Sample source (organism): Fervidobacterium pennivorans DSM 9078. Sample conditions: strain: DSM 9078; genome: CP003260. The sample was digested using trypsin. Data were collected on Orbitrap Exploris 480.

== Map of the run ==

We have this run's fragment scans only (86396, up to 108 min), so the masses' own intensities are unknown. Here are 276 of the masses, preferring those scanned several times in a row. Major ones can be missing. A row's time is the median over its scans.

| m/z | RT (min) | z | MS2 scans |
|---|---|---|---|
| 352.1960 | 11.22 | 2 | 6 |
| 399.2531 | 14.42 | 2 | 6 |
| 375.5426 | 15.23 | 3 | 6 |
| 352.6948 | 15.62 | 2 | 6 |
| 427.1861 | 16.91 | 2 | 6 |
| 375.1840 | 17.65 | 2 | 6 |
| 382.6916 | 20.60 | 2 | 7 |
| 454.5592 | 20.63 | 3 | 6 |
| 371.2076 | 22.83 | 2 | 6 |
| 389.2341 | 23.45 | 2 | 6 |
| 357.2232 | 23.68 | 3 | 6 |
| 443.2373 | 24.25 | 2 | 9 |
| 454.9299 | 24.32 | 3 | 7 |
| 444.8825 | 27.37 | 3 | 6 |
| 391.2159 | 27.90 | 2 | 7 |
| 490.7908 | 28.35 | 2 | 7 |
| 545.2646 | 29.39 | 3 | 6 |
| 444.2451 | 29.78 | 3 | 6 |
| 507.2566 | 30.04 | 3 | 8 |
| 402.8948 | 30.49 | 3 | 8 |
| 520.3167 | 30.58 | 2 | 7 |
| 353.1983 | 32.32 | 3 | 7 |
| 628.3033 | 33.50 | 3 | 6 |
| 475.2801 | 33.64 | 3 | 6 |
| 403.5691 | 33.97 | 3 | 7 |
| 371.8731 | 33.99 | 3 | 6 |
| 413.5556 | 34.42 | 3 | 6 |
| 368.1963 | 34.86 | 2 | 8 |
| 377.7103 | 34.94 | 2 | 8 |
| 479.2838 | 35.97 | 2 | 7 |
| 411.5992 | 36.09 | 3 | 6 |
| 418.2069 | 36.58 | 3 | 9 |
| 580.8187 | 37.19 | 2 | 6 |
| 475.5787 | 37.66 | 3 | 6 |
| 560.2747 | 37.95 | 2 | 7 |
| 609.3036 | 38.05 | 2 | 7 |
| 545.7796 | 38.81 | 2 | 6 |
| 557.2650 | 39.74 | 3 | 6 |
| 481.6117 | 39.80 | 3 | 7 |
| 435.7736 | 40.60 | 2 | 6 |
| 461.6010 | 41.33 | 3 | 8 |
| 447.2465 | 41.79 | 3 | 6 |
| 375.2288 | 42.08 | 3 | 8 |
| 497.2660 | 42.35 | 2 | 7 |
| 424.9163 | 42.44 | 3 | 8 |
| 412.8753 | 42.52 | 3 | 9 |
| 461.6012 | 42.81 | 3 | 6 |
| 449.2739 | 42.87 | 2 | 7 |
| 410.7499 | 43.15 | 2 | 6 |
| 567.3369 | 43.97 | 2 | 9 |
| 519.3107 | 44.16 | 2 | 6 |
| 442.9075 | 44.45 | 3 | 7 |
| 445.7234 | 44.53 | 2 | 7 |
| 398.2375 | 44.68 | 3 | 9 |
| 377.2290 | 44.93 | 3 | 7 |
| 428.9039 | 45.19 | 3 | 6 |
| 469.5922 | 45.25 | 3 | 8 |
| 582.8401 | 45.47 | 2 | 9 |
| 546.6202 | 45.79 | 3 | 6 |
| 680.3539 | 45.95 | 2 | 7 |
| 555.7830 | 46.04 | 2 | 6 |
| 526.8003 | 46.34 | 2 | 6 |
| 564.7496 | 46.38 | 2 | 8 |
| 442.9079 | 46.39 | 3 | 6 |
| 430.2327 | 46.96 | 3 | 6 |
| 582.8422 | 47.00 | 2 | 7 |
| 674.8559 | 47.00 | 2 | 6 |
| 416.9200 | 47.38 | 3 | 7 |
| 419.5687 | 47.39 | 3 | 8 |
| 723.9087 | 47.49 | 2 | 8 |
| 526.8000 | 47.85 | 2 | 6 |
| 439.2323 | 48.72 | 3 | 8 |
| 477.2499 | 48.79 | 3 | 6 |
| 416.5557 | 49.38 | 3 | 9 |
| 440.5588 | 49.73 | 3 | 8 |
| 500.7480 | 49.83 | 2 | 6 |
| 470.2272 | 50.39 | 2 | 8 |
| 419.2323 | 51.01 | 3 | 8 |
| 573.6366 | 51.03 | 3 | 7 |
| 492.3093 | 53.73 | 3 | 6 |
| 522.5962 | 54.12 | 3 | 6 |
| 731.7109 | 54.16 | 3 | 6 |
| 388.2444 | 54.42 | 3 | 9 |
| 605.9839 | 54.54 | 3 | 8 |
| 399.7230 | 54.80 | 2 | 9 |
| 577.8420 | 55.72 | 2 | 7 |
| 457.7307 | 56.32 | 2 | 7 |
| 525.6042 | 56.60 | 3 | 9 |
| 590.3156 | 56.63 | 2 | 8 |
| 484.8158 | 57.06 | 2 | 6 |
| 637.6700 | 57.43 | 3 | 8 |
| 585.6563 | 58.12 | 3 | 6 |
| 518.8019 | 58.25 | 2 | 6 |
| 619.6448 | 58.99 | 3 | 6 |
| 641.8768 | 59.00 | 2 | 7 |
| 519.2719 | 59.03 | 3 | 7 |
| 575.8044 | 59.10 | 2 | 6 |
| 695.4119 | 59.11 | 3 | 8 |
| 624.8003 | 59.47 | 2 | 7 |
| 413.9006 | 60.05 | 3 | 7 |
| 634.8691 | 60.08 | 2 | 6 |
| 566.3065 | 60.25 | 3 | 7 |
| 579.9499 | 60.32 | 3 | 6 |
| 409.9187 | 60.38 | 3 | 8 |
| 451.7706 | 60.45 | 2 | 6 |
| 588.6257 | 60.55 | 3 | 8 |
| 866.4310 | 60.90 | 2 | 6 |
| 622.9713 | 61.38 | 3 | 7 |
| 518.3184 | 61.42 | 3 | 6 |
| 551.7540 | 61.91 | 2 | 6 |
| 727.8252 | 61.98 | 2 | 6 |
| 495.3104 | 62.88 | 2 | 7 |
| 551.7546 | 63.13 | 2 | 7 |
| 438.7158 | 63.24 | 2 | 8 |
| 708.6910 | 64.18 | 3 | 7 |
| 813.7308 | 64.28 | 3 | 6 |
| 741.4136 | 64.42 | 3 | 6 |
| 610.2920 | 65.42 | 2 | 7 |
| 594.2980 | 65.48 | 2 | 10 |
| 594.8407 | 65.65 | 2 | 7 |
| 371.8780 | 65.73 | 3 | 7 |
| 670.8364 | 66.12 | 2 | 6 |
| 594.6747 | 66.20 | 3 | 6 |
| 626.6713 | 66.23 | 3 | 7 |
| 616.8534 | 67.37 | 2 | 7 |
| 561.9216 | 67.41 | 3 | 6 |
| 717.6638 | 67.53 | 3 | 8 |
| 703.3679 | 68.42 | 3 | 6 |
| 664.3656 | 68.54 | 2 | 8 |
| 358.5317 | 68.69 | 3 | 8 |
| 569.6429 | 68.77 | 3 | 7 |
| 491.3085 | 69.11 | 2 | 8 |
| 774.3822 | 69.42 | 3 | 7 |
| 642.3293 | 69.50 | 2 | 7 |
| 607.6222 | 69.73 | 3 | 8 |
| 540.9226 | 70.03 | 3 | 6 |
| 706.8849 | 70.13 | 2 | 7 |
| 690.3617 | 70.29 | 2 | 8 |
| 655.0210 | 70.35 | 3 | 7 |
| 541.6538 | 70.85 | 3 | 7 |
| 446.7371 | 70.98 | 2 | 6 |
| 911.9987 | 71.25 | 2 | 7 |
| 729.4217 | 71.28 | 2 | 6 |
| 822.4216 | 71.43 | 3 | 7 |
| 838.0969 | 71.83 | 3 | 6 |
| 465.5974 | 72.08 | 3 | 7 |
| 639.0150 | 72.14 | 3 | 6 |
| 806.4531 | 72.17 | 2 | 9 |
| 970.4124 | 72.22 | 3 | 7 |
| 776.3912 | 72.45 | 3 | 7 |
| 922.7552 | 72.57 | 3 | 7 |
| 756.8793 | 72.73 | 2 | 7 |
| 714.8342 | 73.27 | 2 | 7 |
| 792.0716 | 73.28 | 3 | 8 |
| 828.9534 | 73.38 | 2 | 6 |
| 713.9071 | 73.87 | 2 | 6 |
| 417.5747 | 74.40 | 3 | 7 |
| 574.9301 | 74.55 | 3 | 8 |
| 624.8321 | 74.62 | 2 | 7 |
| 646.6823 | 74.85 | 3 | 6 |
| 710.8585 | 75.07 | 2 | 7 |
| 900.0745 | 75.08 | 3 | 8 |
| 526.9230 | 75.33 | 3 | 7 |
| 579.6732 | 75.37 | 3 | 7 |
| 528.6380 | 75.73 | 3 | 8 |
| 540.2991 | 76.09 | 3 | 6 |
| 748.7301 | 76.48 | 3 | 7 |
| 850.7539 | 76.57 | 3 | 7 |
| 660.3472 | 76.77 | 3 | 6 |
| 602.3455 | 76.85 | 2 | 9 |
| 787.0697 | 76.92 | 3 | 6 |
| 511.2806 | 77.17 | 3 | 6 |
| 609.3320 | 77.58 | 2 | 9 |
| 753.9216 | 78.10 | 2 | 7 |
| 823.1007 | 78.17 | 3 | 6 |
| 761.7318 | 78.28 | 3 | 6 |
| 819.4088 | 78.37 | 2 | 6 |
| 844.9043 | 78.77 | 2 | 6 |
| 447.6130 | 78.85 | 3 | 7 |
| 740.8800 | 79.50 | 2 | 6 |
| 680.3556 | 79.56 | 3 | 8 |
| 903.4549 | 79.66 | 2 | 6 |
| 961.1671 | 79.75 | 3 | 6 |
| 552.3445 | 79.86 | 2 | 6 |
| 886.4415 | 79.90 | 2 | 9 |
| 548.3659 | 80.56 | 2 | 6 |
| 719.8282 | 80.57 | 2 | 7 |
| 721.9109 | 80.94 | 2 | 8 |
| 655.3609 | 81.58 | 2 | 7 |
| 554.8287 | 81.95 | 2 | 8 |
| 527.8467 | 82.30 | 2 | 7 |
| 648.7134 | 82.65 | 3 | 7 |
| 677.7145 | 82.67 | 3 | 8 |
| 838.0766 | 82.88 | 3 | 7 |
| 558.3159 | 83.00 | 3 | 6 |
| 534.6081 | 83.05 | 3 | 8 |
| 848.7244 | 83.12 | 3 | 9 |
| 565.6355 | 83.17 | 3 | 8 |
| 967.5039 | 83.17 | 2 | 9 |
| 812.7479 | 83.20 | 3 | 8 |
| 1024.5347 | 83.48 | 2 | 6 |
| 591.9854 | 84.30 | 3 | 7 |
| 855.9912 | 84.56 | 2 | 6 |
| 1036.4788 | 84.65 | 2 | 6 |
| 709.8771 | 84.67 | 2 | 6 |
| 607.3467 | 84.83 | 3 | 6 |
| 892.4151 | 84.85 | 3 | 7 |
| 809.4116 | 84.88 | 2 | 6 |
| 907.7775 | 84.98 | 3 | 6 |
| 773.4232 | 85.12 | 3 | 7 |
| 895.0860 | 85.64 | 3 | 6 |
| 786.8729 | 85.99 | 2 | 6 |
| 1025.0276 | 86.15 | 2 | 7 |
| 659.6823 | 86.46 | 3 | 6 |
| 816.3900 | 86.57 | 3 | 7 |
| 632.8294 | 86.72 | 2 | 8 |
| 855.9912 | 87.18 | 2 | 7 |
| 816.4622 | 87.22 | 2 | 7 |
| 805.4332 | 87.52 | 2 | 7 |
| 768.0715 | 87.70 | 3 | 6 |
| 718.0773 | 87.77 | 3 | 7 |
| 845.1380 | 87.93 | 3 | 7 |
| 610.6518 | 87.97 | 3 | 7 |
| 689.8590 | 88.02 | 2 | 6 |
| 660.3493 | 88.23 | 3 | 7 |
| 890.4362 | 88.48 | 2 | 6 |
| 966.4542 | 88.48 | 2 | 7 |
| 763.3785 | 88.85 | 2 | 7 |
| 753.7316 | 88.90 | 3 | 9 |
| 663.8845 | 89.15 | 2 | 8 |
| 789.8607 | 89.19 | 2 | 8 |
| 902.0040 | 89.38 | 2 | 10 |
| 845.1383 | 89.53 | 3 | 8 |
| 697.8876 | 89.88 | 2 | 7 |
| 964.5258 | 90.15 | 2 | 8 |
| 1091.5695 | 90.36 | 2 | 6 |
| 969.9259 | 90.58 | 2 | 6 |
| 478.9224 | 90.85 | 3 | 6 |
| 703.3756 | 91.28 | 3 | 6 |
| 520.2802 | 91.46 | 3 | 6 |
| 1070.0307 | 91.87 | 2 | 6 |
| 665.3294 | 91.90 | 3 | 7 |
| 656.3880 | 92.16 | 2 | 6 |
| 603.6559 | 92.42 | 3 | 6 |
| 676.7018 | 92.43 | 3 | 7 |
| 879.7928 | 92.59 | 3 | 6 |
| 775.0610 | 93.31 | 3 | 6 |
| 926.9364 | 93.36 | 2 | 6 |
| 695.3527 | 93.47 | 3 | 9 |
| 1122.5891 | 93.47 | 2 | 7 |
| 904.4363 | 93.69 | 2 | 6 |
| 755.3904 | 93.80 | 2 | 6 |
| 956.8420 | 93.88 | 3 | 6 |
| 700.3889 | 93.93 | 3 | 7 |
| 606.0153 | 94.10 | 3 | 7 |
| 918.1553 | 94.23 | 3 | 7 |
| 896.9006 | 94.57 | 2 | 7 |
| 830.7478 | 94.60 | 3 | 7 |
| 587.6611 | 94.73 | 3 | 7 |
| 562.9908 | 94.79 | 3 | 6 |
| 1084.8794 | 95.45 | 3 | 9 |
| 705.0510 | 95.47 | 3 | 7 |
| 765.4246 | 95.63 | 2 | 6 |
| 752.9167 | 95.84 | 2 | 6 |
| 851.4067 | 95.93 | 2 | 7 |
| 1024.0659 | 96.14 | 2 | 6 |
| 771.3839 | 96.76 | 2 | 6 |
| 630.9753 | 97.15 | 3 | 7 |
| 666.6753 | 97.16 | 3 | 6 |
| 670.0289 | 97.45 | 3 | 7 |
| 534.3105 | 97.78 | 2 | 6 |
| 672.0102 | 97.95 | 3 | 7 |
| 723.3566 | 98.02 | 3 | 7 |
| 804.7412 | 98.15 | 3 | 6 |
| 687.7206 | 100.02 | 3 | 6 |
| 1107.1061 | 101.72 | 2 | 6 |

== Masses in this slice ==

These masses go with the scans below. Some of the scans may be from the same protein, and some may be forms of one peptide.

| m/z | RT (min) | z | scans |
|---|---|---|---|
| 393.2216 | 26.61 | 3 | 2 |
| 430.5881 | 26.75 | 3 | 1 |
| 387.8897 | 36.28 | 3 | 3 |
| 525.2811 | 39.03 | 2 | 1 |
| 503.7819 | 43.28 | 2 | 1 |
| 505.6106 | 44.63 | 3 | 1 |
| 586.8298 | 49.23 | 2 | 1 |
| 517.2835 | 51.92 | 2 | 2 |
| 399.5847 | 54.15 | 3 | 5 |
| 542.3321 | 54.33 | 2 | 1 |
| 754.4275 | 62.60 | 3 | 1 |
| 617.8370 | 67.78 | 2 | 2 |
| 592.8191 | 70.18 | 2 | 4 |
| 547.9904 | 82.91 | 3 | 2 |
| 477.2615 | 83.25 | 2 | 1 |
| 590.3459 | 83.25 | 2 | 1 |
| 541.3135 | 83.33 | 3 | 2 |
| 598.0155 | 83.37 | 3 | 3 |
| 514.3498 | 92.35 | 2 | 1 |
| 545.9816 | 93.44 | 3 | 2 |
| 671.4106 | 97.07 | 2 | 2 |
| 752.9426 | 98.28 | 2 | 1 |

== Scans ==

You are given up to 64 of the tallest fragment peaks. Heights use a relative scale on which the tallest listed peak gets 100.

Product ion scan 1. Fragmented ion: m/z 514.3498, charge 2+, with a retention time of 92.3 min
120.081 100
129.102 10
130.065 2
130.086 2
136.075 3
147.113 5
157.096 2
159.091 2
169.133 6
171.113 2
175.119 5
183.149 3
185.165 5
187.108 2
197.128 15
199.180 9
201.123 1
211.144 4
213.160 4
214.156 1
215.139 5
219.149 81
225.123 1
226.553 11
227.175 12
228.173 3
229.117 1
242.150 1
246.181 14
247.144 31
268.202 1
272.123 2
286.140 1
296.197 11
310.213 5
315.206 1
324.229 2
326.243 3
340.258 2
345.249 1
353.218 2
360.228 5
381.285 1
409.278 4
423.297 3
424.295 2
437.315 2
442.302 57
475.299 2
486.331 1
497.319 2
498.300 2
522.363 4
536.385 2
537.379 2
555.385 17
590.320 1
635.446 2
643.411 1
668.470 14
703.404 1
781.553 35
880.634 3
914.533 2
Annotation:
147.113,y1
246.181,y2
345.249,y3
442.302,y4
555.385,y5
668.470,y6
781.553,y7
247.144,b2
360.228,b3
129.102,y1-H2O
130.086,y1-NH3
424.295,y4-H2O
219.149,a2
169.133,int PV-CO
183.149,int LP-CO
185.165,int VL-CO
197.128,int PV
199.180,int LL-CO
211.144,int LP
213.160,int VL
227.175,int LL
296.197,int PVV
310.213,int LPV
324.229,int LLP
326.243,int VLL
340.258,int LLL
409.278,int LPVV
423.297,int LLPV
437.315,int LLLP
120.081,immonium F
First choice: FVLLLPVVK, 0.99
Source protein: Uridine kinase (Ferpe_0373, H9UAH0)

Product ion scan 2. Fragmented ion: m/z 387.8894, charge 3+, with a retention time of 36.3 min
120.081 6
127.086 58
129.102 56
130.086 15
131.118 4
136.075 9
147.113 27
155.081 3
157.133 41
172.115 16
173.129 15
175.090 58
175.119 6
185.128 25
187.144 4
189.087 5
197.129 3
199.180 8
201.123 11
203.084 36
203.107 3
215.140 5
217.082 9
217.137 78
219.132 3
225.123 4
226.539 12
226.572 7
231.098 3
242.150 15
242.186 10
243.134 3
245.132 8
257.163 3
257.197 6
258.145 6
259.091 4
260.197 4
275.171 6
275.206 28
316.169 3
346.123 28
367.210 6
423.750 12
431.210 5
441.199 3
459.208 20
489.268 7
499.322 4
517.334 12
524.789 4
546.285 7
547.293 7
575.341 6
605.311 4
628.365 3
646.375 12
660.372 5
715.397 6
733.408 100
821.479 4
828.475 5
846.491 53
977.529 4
Annotation:
147.113,y1
275.206,y2
517.334,y4
646.375,y5
733.408,y6
367.210,y6++
846.491,y7
423.750,y7++
977.529,y8
489.268,y8++
524.789,y9++
185.128,b2
316.169,b3
129.102,y1-H2O
130.086,y1-NH3
257.197,y2-H2O
499.322,y4-H2O
628.365,y5-H2O
715.397,y6-H2O
828.475,y7-H2O
157.133,a2
346.123,int SEE
459.208,int ISEE
First choice: IAMISEEIKK, 0.99
Source protein: Uridine kinase (Ferpe_0373, H9UAH0)

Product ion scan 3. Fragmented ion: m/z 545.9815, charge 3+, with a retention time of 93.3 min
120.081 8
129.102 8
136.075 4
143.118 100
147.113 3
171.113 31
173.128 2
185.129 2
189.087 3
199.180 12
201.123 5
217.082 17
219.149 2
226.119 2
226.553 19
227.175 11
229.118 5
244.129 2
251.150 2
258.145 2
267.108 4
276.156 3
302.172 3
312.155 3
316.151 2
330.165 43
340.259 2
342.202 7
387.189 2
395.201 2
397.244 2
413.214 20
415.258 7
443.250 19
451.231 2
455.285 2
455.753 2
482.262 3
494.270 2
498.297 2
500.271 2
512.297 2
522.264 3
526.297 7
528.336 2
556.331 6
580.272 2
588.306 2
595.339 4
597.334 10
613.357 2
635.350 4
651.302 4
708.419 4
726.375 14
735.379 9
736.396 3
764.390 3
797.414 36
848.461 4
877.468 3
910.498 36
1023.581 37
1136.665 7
Annotation:
147.113,y1
276.156,y2
413.214,y3
526.297,y4
597.334,y5
726.375,y6
797.414,y7
910.498,y8
455.753,y8++
1023.581,y9
512.297,y9++
1136.665,y10
171.113,b2
387.189,b4
500.271,b5
613.357,b6
129.102,y1-H2O
258.145,y2-H2O
395.201,y3-H2O
482.262,b5-H2O
595.339,b6-H2O
143.118,a2
173.128,int VT-CO
185.129,int LA
189.087,int TD-CO
199.180,int LI-CO
201.123,int VT
217.082,int TD
227.175,int LI
229.118,int DL
251.150,int LH
267.108,int HE
312.155,int TDL-H2O
316.151,int VTD
330.165,int TDL
340.259,int LII
342.202,int DLI
443.250,int TDLI
451.231,int EALH
455.285,int DLII
First choice: AVTDLIILAEALHEK, 0.99
Source protein: Uridine kinase (Ferpe_0373, H9UAH0)

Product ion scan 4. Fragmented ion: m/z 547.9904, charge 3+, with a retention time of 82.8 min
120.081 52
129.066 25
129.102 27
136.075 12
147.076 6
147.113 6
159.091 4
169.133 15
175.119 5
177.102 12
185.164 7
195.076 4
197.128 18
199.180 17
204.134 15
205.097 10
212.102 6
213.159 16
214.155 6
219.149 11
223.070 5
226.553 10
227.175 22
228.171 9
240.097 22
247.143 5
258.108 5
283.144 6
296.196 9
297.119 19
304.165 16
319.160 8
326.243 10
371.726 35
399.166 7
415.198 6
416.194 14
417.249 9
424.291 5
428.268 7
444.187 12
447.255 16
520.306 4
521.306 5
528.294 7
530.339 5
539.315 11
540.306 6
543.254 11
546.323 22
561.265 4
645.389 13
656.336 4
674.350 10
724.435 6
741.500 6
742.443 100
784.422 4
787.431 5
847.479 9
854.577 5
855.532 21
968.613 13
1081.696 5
Annotation:
147.113,y1
204.134,y2
319.160,y3
447.255,y4
546.323,y5
645.389,y6
742.443,y7
371.726,y7++
855.532,y8
428.268,y8++
968.613,y9
1081.696,y10
258.108,b2
561.265,b5
674.350,b6
787.431,b7
129.102,y1-H2O
724.435,y7-H2O
240.097,b2-H2O
297.119,b3-H2O
444.187,b4-H2O
543.254,b5-H2O
656.336,b6-H2O
169.133,int PV-CO
177.102,int GF-CO
185.164,int VL-CO
197.128,int PV
199.180,int LL-CO
205.097,int GF
213.159,int VL
219.149,int FV-CO
227.175,int LL
228.171,int VK
247.143,int FV
296.196,int PVV
304.165,int GFV
326.243,int VLL
417.249,int GFVL
424.291,int PVVK
539.315,int PVVKD
120.081,immonium F
First choice: EQGFVLLLPVVKDGK, 0.99
Source protein: Uridine kinase (Ferpe_0373, H9UAH0)

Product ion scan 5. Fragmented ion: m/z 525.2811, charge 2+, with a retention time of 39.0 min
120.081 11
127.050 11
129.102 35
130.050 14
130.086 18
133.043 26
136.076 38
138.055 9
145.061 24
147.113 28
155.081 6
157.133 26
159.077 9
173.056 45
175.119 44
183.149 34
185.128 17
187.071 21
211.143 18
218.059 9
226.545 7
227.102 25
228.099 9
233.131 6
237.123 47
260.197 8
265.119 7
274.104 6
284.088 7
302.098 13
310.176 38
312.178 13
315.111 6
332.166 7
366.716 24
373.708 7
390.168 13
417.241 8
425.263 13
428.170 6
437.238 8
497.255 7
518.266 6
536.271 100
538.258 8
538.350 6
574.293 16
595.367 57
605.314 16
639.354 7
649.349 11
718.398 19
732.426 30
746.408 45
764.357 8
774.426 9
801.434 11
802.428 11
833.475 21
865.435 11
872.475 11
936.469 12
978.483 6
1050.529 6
Relative to scan 2, the neutral mass is about 112.10 Da lighter. Recurring here: scan 2's b2 and y1. Moved by the same mass: scan 2's y8 to 865.435 (y7 here).
Annotation:
147.113,y1
260.197,y2
605.314,y5
718.398,y6
865.435,y7
936.469,y8
185.128,b2
332.166,b3
129.102,y1-H2O
130.086,y1-NH3
801.434,y7-CH4SO
872.475,y8-CH4SO
157.133,a2
First choice: IAM(ox)ISEEIK, 0.90
Source protein: Uridine kinase (Ferpe_0373, H9UAH0)

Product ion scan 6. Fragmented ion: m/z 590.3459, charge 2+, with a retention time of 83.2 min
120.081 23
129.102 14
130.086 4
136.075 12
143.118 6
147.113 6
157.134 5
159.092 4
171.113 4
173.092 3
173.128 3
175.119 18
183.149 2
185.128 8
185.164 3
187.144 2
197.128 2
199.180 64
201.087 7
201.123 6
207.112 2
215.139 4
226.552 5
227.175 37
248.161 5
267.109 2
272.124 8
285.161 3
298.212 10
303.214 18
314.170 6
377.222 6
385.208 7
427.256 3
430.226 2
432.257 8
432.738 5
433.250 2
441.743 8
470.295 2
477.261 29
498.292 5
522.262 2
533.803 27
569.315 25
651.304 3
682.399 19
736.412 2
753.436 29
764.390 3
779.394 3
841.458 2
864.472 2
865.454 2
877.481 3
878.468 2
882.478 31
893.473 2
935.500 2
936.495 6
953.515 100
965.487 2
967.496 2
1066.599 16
Annotation:
175.119,y1
303.214,y2
432.257,y3
569.315,y4
682.399,y5
753.436,y6
377.222,y6++
882.478,y7
441.743,y7++
953.515,y8
477.261,y8++
1066.599,y9
533.803,y9++
227.175,b2
298.212,b3
427.256,b4
498.292,b5
877.481,b8
736.412,y6-NH3
864.472,y7-H2O
865.454,y7-NH3
432.738,y7-H2O++
935.500,y8-H2O
936.495,y8-NH3
199.180,a2
470.295,a5
157.134,int LA-CO
173.092,int AE-CO
185.128,int LA
201.087,int AE
267.109,int HE
272.124,int AEA
314.170,int LAE
385.208,int LAEA
First choice: ILAEALHEKR, 0.99
Source protein: Uridine kinase (Ferpe_0373, H9UAH0)

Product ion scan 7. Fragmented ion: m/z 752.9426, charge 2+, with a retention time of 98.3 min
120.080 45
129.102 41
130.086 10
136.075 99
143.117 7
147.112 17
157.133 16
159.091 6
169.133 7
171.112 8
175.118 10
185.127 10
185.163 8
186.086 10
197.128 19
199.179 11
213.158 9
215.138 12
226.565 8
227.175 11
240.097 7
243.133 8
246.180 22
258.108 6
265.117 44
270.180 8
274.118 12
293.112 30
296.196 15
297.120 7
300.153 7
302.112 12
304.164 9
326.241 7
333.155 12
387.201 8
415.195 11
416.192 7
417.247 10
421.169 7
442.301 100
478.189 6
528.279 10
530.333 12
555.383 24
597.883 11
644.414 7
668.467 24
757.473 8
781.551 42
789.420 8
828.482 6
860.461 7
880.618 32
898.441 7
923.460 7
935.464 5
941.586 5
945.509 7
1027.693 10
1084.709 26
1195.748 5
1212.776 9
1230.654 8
Compared with scan 1, this peptide measures about 477.19 Da heavier. Shared peaks include that scan's y1, y2, y4, y5, y6 and y7.
Annotation:
147.112,y1
246.180,y2
442.301,y4
555.383,y5
668.467,y6
781.551,y7
880.618,y8
1027.693,y9
1084.709,y10
1212.776,y11
293.112,b2
421.169,b3
478.189,b4
129.102,y1-H2O
130.086,y1-NH3
1195.748,y11-NH3
265.117,a2
169.133,int PV-CO
185.163,int VL-CO
186.086,int QG
197.128,int PV
199.179,int LL-CO
213.158,int VL
227.175,int LL
240.097,int EQ-H2O
258.108,int EQ
296.196,int PVV
304.164,int GFV
326.241,int VLL
333.155,int QGF
417.247,int GFVL
120.080,immonium F
136.075,immonium Y
First choice: YEQGFVLLLPVVK, 0.99
Source protein: Uridine kinase (Ferpe_0373, H9UAH0)

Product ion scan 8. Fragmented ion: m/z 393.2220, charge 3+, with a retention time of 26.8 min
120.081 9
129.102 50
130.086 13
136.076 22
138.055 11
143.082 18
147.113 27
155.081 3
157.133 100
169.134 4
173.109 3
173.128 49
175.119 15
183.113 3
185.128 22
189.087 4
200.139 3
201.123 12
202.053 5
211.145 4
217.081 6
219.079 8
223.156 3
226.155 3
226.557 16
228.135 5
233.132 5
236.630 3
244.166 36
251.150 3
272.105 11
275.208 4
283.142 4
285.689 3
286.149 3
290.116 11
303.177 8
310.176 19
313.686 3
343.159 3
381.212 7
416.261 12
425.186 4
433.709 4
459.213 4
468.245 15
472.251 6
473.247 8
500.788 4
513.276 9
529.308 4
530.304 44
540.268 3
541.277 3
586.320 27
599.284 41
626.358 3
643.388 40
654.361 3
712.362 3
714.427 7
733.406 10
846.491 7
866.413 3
Relative to scan 2, the neutral mass is about 16.00 Da heavier. Shared peaks include that scan's b2, y1, y2, y6 and y7.
Annotation:
147.113,y1
275.208,y2
733.406,y6
846.491,y7
185.128,b2
129.102,y1-H2O
130.086,y1-NH3
157.133,a2
First choice: IAM(ox)ISEEIKK, 0.90
Source protein: Uridine kinase (Ferpe_0373, H9UAH0)
Probably co-isolated: AALNLQR (2+, m/z 393.23): b2 143.082, y1 175.119, y2 303.177, y3 416.261, y4 530.304, y5 643.388, y6 714.427

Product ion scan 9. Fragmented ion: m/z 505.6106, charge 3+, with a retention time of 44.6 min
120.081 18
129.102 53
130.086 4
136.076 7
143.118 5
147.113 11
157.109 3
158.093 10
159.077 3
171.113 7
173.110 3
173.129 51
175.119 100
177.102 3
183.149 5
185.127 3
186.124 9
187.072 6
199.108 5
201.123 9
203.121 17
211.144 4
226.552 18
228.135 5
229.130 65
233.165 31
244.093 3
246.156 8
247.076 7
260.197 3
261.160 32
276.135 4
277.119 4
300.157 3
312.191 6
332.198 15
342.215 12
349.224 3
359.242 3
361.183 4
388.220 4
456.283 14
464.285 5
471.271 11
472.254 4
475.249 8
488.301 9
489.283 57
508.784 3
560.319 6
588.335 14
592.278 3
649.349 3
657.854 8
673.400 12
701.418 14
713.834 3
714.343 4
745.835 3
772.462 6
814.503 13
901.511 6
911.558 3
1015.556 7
Annotation:
175.119,y1
361.183,y3
489.283,y4
560.319,y5
673.400,y6
772.462,y7
901.511,y8
1015.556,y9
657.854,y12++
201.123,b2
157.109,y1-H2O
158.093,y1-NH3
471.271,y4-H2O
472.254,y4-NH3
173.129,a2
300.157,int GEL
First choice: TVGELNEVIAKGER, 0.99
Source protein: Uridine kinase (Ferpe_0373, H9UAH0)

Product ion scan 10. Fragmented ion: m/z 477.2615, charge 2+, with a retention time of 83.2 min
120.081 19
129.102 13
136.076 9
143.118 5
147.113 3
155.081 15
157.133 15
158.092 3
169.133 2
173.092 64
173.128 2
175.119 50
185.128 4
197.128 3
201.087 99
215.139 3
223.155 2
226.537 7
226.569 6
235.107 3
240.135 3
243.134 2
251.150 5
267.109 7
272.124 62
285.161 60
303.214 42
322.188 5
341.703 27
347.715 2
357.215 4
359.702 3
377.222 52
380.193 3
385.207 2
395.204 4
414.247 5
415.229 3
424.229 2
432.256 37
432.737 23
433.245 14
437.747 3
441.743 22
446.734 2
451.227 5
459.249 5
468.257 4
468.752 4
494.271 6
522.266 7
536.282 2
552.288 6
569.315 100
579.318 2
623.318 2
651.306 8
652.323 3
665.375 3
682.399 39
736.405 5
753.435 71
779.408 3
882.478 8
Compared with scan 6, this peptide measures about 226.17 Da lighter. Shared peaks include that scan's y2, y3, y4, y5, y6, y6++, y7 and y7++. Moved by the same mass: scan 6's b4 to 201.087 (b2 here), b5 to 272.124 (b3 here), b8 to 651.306 (b6 here).
Annotation:
175.119,y1
303.214,y2
432.256,y3
569.315,y4
285.161,y4++
682.399,y5
341.703,y5++
753.435,y6
377.222,y6++
882.478,y7
441.743,y7++
201.087,b2
272.124,b3
385.207,b4
522.266,b5
651.306,b6
779.408,b7
158.092,y1-NH3
414.247,y3-H2O
415.229,y3-NH3
552.288,y4-NH3
665.375,y5-NH3
736.405,y6-NH3
432.737,y7-H2O++
173.092,a2
357.215,a4
494.271,a5
623.318,a6
468.257,precursor-H2O++
468.752,precursor-NH3++
157.133,int AL-CO
185.128,int AL
223.155,int LH-CO
251.150,int LH
267.109,int HE
322.188,int ALH
380.193,int LHE
395.204,int HEK
451.227,int EALH
First choice: AEALHEKR, 0.99
Source protein: Uridine kinase (Ferpe_0373, H9UAH0)

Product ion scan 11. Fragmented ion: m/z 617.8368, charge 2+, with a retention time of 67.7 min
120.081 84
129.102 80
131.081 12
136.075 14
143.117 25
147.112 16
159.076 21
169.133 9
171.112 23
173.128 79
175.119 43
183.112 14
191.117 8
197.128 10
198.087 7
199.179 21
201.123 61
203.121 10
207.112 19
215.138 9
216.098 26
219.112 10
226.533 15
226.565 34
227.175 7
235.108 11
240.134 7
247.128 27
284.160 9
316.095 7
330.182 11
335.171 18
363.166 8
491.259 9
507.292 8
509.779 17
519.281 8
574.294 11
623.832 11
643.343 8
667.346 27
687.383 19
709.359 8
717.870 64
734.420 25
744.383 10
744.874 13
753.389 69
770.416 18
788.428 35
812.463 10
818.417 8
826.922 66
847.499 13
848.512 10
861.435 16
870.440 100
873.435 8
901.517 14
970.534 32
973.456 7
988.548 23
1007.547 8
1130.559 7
Annotation:
247.128,y2
159.076,b2
216.098,b3
363.166,b4
491.259,b5
687.383,b7
788.428,b8
901.517,b9
988.548,b10
198.087,b3-H2O
770.416,b8-H2O
970.534,b10-H2O
131.081,a2
335.171,a4
120.081,immonium F
First choice: ASGFKPVTISLD, 0.99
Source protein: Uridine kinase (Ferpe_0373, H9UAH0)

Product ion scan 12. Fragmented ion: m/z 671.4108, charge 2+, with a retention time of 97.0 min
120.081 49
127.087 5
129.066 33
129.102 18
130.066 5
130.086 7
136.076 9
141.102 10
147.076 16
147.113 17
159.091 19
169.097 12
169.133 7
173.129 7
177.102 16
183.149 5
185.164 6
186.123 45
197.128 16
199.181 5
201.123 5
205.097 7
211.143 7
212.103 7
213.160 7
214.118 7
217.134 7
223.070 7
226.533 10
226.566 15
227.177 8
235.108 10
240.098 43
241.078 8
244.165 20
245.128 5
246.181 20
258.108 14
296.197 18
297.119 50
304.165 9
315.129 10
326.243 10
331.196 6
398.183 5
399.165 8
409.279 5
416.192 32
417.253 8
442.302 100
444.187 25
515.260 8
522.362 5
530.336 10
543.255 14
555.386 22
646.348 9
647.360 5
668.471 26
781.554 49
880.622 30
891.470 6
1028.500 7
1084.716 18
Relative to scan 7, the neutral mass is about 163.06 Da lighter. Recurring here: that scan's y1, y2, y4, y5, y6, y7, y8 and y10. Shifted by that mass: scan 7's b3 to 258.108 (b2 here), b4 to 315.129 (b3 here).
Annotation:
147.113,y1
246.181,y2
442.302,y4
555.386,y5
668.471,y6
781.554,y7
880.622,y8
1084.716,y10
258.108,b2
315.129,b3
129.102,y1-H2O
130.086,y1-NH3
240.098,b2-H2O
241.078,b2-NH3
297.119,b3-H2O
444.187,b4-H2O
543.255,b5-H2O
169.133,int PV-CO
177.102,int GF-CO
183.149,int LP-CO
185.164,int VL-CO
197.128,int PV
199.181,int LL-CO
205.097,int GF
211.143,int LP
213.160,int VL
227.177,int LL
296.197,int PVV
304.165,int GFV
326.243,int VLL
409.279,int LPVV
120.081,immonium F
First choice: EQGFVLLLPVVK, 0.99
Source protein: Uridine kinase (Ferpe_0373, H9UAH0)

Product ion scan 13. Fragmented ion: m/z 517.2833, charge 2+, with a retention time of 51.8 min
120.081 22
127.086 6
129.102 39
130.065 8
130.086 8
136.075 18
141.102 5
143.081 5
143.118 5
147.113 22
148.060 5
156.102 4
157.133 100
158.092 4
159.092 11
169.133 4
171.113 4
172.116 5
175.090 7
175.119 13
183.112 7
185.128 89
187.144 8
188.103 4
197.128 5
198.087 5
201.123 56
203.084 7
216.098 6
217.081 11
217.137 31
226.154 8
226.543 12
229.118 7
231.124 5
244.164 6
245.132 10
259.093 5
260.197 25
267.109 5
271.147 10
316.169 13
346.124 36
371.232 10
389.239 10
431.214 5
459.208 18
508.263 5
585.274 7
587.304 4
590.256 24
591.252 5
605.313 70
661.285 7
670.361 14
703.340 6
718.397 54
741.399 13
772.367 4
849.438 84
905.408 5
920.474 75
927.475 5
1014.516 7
Against scan 5, the neutral mass is about 16.00 Da lighter. Shared peaks include that scan's b2, y1, y2, y5 and y6. Moved by the same mass: scan 5's b3 to 316.169, y7 to 849.438, y8 to 920.474.
Annotation:
147.113,y1
260.197,y2
389.239,y3
605.313,y5
718.397,y6
849.438,y7
920.474,y8
185.128,b2
316.169,b3
129.102,y1-H2O
130.086,y1-NH3
371.232,y3-H2O
587.304,y5-H2O
157.133,a2
175.090,int AM-CO
183.112,int IS-H2O
201.123,int IS
203.084,int AM
217.081,int SE
217.137,int MI-CO
245.132,int MI
259.093,int EE
346.124,int SEE
459.208,int ISEE
First choice: IAMISEEIK, 0.99
Source protein: Uridine kinase (Ferpe_0373, H9UAH0)

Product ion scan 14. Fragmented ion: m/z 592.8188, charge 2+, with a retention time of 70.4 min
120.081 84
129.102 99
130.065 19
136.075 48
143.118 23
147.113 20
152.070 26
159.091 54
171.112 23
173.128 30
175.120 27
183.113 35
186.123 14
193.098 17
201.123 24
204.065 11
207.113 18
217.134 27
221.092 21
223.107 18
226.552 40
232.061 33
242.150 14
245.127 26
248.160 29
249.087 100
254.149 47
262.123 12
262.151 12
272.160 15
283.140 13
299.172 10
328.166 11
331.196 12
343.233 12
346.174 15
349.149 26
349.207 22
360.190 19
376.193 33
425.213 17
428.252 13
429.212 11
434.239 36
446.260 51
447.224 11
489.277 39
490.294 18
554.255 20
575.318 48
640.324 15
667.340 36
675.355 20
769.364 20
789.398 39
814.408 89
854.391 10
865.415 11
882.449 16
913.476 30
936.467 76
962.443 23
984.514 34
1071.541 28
Annotation:
175.120,y1
262.151,y2
425.213,y3
554.255,y4
667.340,y5
814.408,y6
913.476,y7
984.514,y8
1071.541,y9
201.123,b2
272.160,b3
245.127,y2-NH3
183.113,b2-H2O
254.149,b3-H2O
173.128,a2
120.081,immonium F
136.075,immonium Y
First choice: LSAVFLEYSR, 0.99
Source protein: Uridine kinase (Ferpe_0373, H9UAH0)

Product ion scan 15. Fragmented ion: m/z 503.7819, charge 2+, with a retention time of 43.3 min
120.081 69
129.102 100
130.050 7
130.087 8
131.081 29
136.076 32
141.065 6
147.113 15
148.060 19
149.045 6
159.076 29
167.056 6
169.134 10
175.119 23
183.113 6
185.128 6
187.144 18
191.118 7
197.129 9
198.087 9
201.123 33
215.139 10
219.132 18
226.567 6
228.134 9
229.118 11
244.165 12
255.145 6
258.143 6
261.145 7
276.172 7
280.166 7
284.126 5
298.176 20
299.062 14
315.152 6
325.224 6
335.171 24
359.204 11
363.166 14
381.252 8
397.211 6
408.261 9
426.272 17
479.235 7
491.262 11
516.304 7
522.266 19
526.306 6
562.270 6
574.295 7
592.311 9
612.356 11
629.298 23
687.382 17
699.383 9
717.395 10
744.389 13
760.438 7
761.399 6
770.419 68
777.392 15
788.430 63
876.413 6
Compared with scan 11, this peptide measures about 228.11 Da lighter. Shared peaks include scan 11's b2, b4, b5, b7 and b8.
Annotation:
219.132,y2
516.304,y5
159.076,b2
363.166,b4
491.262,b5
687.382,b7
788.430,b8
201.123,y2-H2O
141.065,b2-H2O
198.087,b3-H2O
770.419,b8-H2O
131.081,a2
335.171,a4
760.438,a8
280.166,int PVT-H2O
298.176,int PVT
325.224,int KPV
426.272,int KPVT
120.081,immonium F
First choice: ASGFKPVTIS, 0.98
Source protein: Uridine kinase (Ferpe_0373, H9UAH0)

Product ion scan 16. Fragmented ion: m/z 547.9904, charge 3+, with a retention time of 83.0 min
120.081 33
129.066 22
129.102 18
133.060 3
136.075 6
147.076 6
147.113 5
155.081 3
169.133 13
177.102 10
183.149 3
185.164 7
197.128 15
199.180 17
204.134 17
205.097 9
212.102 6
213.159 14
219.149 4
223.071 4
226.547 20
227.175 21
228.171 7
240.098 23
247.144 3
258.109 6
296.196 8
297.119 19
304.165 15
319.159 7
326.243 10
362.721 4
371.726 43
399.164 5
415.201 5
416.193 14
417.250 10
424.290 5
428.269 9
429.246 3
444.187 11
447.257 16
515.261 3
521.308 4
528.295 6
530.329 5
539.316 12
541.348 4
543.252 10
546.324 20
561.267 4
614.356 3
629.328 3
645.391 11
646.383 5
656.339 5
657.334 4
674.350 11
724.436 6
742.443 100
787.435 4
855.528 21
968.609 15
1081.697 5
The same precursor as scan 4 and at about the same time. Recurring here: that scan's y5, y6, y7, y7++, y8, y8++, y9 and y10.
Annotation:
147.113,y1
204.134,y2
319.159,y3
447.257,y4
546.324,y5
645.391,y6
742.443,y7
371.726,y7++
855.528,y8
428.269,y8++
968.609,y9
1081.697,y10
541.348,y10++
258.109,b2
561.267,b5
674.350,b6
787.435,b7
129.102,y1-H2O
429.246,y4-H2O
724.436,y7-H2O
362.721,y7-H2O++
240.098,b2-H2O
297.119,b3-H2O
444.187,b4-H2O
543.252,b5-H2O
656.339,b6-H2O
169.133,int PV-CO
177.102,int GF-CO
185.164,int VL-CO
197.128,int PV
199.180,int LL-CO
205.097,int GF
213.159,int VL
219.149,int FV-CO
227.175,int LL
228.171,int VK
247.144,int FV
296.196,int PVV
304.165,int GFV
326.243,int VLL
417.250,int GFVL
424.290,int PVVK
539.316,int PVVKD
120.081,immonium F
First choice: EQGFVLLLPVVKDGK, 0.99
Source protein: Uridine kinase (Ferpe_0373, H9UAH0)

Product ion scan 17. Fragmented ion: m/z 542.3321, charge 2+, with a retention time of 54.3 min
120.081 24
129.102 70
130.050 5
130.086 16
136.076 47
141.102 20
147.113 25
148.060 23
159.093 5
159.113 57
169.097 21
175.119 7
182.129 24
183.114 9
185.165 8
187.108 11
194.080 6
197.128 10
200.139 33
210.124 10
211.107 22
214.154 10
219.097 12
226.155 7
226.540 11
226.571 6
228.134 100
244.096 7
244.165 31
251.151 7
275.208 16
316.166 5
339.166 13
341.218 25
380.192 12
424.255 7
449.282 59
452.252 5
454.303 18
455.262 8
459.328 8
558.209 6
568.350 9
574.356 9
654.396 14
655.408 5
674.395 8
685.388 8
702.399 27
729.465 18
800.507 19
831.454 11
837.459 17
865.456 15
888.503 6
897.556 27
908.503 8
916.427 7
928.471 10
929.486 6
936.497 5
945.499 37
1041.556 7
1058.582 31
Annotation:
147.113,y1
244.165,y2
454.303,y4
729.465,y6
800.507,y7
897.556,y8
449.282,y8++
187.108,b2
129.102,y1-H2O
130.086,y1-NH3
226.155,y2-H2O
169.097,b2-H2O
159.113,a2
316.166,int PAF
654.396,int PAFKPL
120.081,immonium F
First choice: SVPAFKPLPK, 0.99
Source protein: Uridine kinase (Ferpe_0373, H9UAH0)

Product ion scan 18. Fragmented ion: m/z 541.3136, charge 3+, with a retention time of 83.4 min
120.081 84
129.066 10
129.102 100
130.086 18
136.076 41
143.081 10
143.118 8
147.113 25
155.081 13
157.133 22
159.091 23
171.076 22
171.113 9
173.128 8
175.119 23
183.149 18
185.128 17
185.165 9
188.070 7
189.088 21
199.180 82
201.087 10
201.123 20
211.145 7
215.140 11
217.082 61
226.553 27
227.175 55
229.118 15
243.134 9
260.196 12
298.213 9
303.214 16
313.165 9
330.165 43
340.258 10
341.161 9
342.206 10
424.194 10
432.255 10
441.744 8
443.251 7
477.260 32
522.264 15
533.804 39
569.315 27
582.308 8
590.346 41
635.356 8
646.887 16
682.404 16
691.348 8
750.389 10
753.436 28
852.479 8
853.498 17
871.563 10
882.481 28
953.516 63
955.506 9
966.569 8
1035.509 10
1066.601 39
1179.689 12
Against scan 6, this peptide measures about 442.24 Da heavier. Recurring here: scan 6's y5, y6, y7, y7++, y8, y8++, y9 and y9++.
Annotation:
175.119,y1
303.214,y2
432.255,y3
569.315,y4
682.404,y5
753.436,y6
882.481,y7
441.744,y7++
953.516,y8
477.260,y8++
1066.601,y9
533.804,y9++
1179.689,y10
590.346,y10++
646.887,y11++
217.082,b2
330.165,b3
443.251,b4
189.088,a2
298.213,int ILA
340.258,int LII
First choice: TDLIILAEALHEKR, 0.99
Source protein: Uridine kinase (Ferpe_0373, H9UAH0)

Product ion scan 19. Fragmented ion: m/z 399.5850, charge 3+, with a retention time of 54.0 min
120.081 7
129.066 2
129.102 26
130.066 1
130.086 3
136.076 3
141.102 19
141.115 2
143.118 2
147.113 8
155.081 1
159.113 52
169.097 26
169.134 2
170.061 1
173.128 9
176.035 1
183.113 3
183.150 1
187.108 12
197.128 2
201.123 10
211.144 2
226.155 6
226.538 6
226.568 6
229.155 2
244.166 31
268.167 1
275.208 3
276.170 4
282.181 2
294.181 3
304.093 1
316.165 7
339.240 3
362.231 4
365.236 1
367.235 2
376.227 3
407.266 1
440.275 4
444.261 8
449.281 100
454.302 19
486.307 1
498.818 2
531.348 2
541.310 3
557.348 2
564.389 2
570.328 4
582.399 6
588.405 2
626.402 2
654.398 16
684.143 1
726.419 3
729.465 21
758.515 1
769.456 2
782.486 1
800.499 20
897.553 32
Relative to scan 17, the neutral mass is about 113.08 Da heavier. Recurring here: that scan's y1, y2, y4, y6, y7, y8 and y8++.
Annotation:
147.113,y1
244.166,y2
454.302,y4
582.399,y5
729.465,y6
365.236,y6++
800.499,y7
897.553,y8
449.281,y8++
498.818,y9++
201.123,b2
129.102,y1-H2O
130.086,y1-NH3
226.155,y2-H2O
339.240,y3-H2O
183.113,b2-H2O
282.181,b3-H2O
726.419,b7-NH3
173.128,a2
141.102,int PA-CO
159.113,int SV-CO
169.097,int PA
169.134,int VP-CO
183.150,int PL-CO
187.108,int SV
197.128,int VP
211.144,int PL
268.167,int VPA
276.170,int FK
316.165,int PAF
444.261,int PAFK
486.307,int FKPL
541.310,int PAFKP
654.398,int PAFKPL
120.081,immonium F
First choice: ISVPAFKPLPK, 0.99
Source protein: Uridine kinase (Ferpe_0373, H9UAH0)

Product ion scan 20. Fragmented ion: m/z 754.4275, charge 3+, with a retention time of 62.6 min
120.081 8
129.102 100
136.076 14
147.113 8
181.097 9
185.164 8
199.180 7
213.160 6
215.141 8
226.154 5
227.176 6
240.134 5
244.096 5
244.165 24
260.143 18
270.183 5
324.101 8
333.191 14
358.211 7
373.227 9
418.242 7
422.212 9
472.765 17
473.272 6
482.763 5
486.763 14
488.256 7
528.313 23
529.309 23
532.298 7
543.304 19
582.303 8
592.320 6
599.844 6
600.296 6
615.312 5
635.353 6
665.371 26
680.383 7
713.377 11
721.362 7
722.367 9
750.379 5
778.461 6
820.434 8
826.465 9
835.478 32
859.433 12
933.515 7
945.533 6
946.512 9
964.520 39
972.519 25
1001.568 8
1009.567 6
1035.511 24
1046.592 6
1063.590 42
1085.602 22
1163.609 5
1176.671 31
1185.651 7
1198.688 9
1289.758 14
Annotation:
147.113,y1
244.165,y2
358.211,y3
528.313,y5
665.371,y6
333.191,y6++
778.461,y7
835.478,y8
418.242,y8++
964.520,y9
482.763,y9++
1063.590,y10
532.298,y10++
1176.671,y11
1289.758,y12
1001.568,y18++
260.143,b2
373.227,b3
488.256,b4
859.433,b7
972.519,b8
486.763,b8++
1085.602,b9
543.304,b9++
1198.688,b10
599.844,b10++
1009.567,b18++
129.102,y1-H2O
226.154,y2-H2O
946.512,y9-H2O
185.164,int IV-CO
199.180,int II-CO
213.160,int IV
227.176,int II
422.212,int HGLN
First choice: MKIDKDQIIIVEGIHGLNPK, 0.99
Source protein: Uridine kinase (Ferpe_0373, H9UAH0)

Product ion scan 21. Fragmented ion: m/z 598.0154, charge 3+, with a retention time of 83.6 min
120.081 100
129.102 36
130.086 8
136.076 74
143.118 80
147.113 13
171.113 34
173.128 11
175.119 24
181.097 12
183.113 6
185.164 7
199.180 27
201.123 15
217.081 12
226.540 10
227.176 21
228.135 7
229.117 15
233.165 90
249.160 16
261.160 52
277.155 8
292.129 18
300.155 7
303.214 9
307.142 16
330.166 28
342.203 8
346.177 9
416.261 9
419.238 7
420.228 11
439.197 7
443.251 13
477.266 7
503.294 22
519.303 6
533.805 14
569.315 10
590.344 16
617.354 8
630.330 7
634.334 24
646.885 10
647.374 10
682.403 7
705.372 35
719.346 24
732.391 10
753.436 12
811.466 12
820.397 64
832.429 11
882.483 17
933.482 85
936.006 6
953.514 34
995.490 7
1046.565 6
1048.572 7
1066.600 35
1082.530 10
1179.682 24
Against scan 3, the neutral mass is about 156.10 Da heavier. Recurring here: that scan's b2. Shifted by that mass: that scan's y1 to 303.214 (y2 here), y3 to 569.315 (y4 here), y4 to 682.403 (y5 here), y5 to 753.436 (y6 here), y6 to 882.483 (y7 here).
Annotation:
175.119,y1
303.214,y2
569.315,y4
682.403,y5
753.436,y6
882.483,y7
953.514,y8
477.266,y8++
1066.600,y9
533.805,y9++
1179.682,y10
590.344,y10++
646.885,y11++
811.466,y14++
171.113,b2
143.118,a2
330.166,int TDL
342.203,int DLI
443.251,int TDLI
First choice: AVTDLIILAEALHEKR, 0.99
Source protein: Uridine kinase (Ferpe_0373, H9UAH0)

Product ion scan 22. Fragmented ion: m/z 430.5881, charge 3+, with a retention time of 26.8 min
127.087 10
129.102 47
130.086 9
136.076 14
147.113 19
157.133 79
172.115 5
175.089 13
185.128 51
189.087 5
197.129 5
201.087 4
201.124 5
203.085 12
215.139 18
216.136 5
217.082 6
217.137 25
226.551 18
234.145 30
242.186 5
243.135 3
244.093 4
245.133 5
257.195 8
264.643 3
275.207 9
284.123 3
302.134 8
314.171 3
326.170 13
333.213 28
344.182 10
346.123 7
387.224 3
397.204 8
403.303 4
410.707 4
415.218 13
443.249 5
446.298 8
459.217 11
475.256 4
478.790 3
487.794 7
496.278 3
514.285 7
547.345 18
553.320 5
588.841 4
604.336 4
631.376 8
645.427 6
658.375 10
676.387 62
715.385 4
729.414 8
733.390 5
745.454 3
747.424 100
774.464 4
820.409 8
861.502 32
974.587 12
Compared with scan 2, the neutral mass is about 128.10 Da heavier. The peaks in common include scan 2's b2, y1 and y2. Shifted by that mass, divided by the ion's charge: scan 2's y4 to 645.427 (y5 here), y5 to 774.464 (y6 here), y6 to 861.502 (y7 here), y7 to 974.587 (y8 here), y7++ to 487.794 (y8++ here).
Annotation:
147.113,y1
275.207,y2
403.303,y3
645.427,y5
774.464,y6
861.502,y7
974.587,y8
487.794,y8++
553.320,y9++
588.841,y10++
185.128,b2
129.102,y1-H2O
130.086,y1-NH3
257.195,y2-H2O
478.790,y8-H2O++
157.133,a2
346.123,int SEE
First choice: IAMISEEIKKK, 0.99
Source protein: Uridine kinase (Ferpe_0373, H9UAH0)

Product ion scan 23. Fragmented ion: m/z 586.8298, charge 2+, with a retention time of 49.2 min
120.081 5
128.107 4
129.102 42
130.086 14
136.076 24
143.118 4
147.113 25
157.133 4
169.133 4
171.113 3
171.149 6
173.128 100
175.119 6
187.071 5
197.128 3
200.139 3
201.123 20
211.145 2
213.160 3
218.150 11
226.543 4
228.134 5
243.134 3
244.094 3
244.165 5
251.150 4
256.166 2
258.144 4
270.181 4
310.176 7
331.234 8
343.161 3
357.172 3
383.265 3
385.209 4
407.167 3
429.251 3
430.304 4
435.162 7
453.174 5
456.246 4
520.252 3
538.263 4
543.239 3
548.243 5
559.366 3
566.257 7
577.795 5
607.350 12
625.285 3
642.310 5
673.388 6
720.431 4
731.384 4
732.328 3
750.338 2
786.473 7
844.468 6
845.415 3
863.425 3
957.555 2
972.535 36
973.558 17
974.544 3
Compared with scan 9, this peptide measures about 342.16 Da lighter. Recurring here: that scan's b2. Shifted by that mass: that scan's y4 to 147.113 (y1 here), y5 to 218.150 (y2 here), y6 to 331.234 (y3 here), y7 to 430.304 (y4 here), y9 to 673.388 (y6 here).
Annotation:
147.113,y1
218.150,y2
331.234,y3
430.304,y4
673.388,y6
786.473,y7
972.535,y9
201.123,b2
258.144,b3
129.102,y1-H2O
130.086,y1-NH3
200.139,y2-H2O
173.128,a2
187.071,int GE
213.160,int VI
228.134,int LN
243.134,int EL
244.094,int NE
343.161,int NEV
456.246,int LNEV
First choice: TVGELNEVIAK, 0.99
Source protein: Uridine kinase (Ferpe_0373, H9UAH0)

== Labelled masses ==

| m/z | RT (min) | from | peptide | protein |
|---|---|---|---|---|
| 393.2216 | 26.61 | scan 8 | IAM(ox)ISEEIKK | Uridine kinase (H9UAH0) |
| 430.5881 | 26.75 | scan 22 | IAMISEEIKKK | Uridine kinase (H9UAH0) |
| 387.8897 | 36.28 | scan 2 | IAMISEEIKK | Uridine kinase (H9UAH0) |
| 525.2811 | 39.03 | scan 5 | IAM(ox)ISEEIK | Uridine kinase (H9UAH0) |
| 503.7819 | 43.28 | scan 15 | ASGFKPVTIS | Uridine kinase (H9UAH0) |
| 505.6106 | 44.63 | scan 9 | TVGELNEVIAKGER | Uridine kinase (H9UAH0) |
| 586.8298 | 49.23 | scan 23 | TVGELNEVIAK | Uridine kinase (H9UAH0) |
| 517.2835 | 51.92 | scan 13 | IAMISEEIK | Uridine kinase (H9UAH0) |
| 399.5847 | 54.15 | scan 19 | ISVPAFKPLPK | Uridine kinase (H9UAH0) |
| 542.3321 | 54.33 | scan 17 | SVPAFKPLPK | Uridine kinase (H9UAH0) |
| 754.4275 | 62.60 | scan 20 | MKIDKDQIIIVEGIHGLNPK | Uridine kinase (H9UAH0) |
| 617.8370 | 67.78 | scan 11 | ASGFKPVTISLD | Uridine kinase (H9UAH0) |
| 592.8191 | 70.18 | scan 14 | LSAVFLEYSR | Uridine kinase (H9UAH0) |
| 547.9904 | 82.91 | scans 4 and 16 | EQGFVLLLPVVKDGK | Uridine kinase (H9UAH0) |
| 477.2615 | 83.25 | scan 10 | AEALHEKR | Uridine kinase (H9UAH0) |
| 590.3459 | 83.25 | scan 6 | ILAEALHEKR | Uridine kinase (H9UAH0) |
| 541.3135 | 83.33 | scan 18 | TDLIILAEALHEKR | Uridine kinase (H9UAH0) |
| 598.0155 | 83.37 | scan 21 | AVTDLIILAEALHEKR | Uridine kinase (H9UAH0) |
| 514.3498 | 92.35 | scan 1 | FVLLLPVVK | Uridine kinase (H9UAH0) |
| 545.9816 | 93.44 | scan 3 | AVTDLIILAEALHEK | Uridine kinase (H9UAH0) |
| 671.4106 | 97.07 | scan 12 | EQGFVLLLPVVK | Uridine kinase (H9UAH0) |
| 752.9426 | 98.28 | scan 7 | YEQGFVLLLPVVK | Uridine kinase (H9UAH0) |

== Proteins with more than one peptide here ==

- Scans 1, 2, 3, 4, 5, 6, 7, 8, 9, 10, 11, 12, 13, 14, 15, 16, 17, 18, 19, 20, 21, 22 and 23: 20 peptides of Uridine kinase (Ferpe_0373, H9UAH0). These scans cover residues 203-239, 248-288, 317-328 and 390-409 of its 557 residues.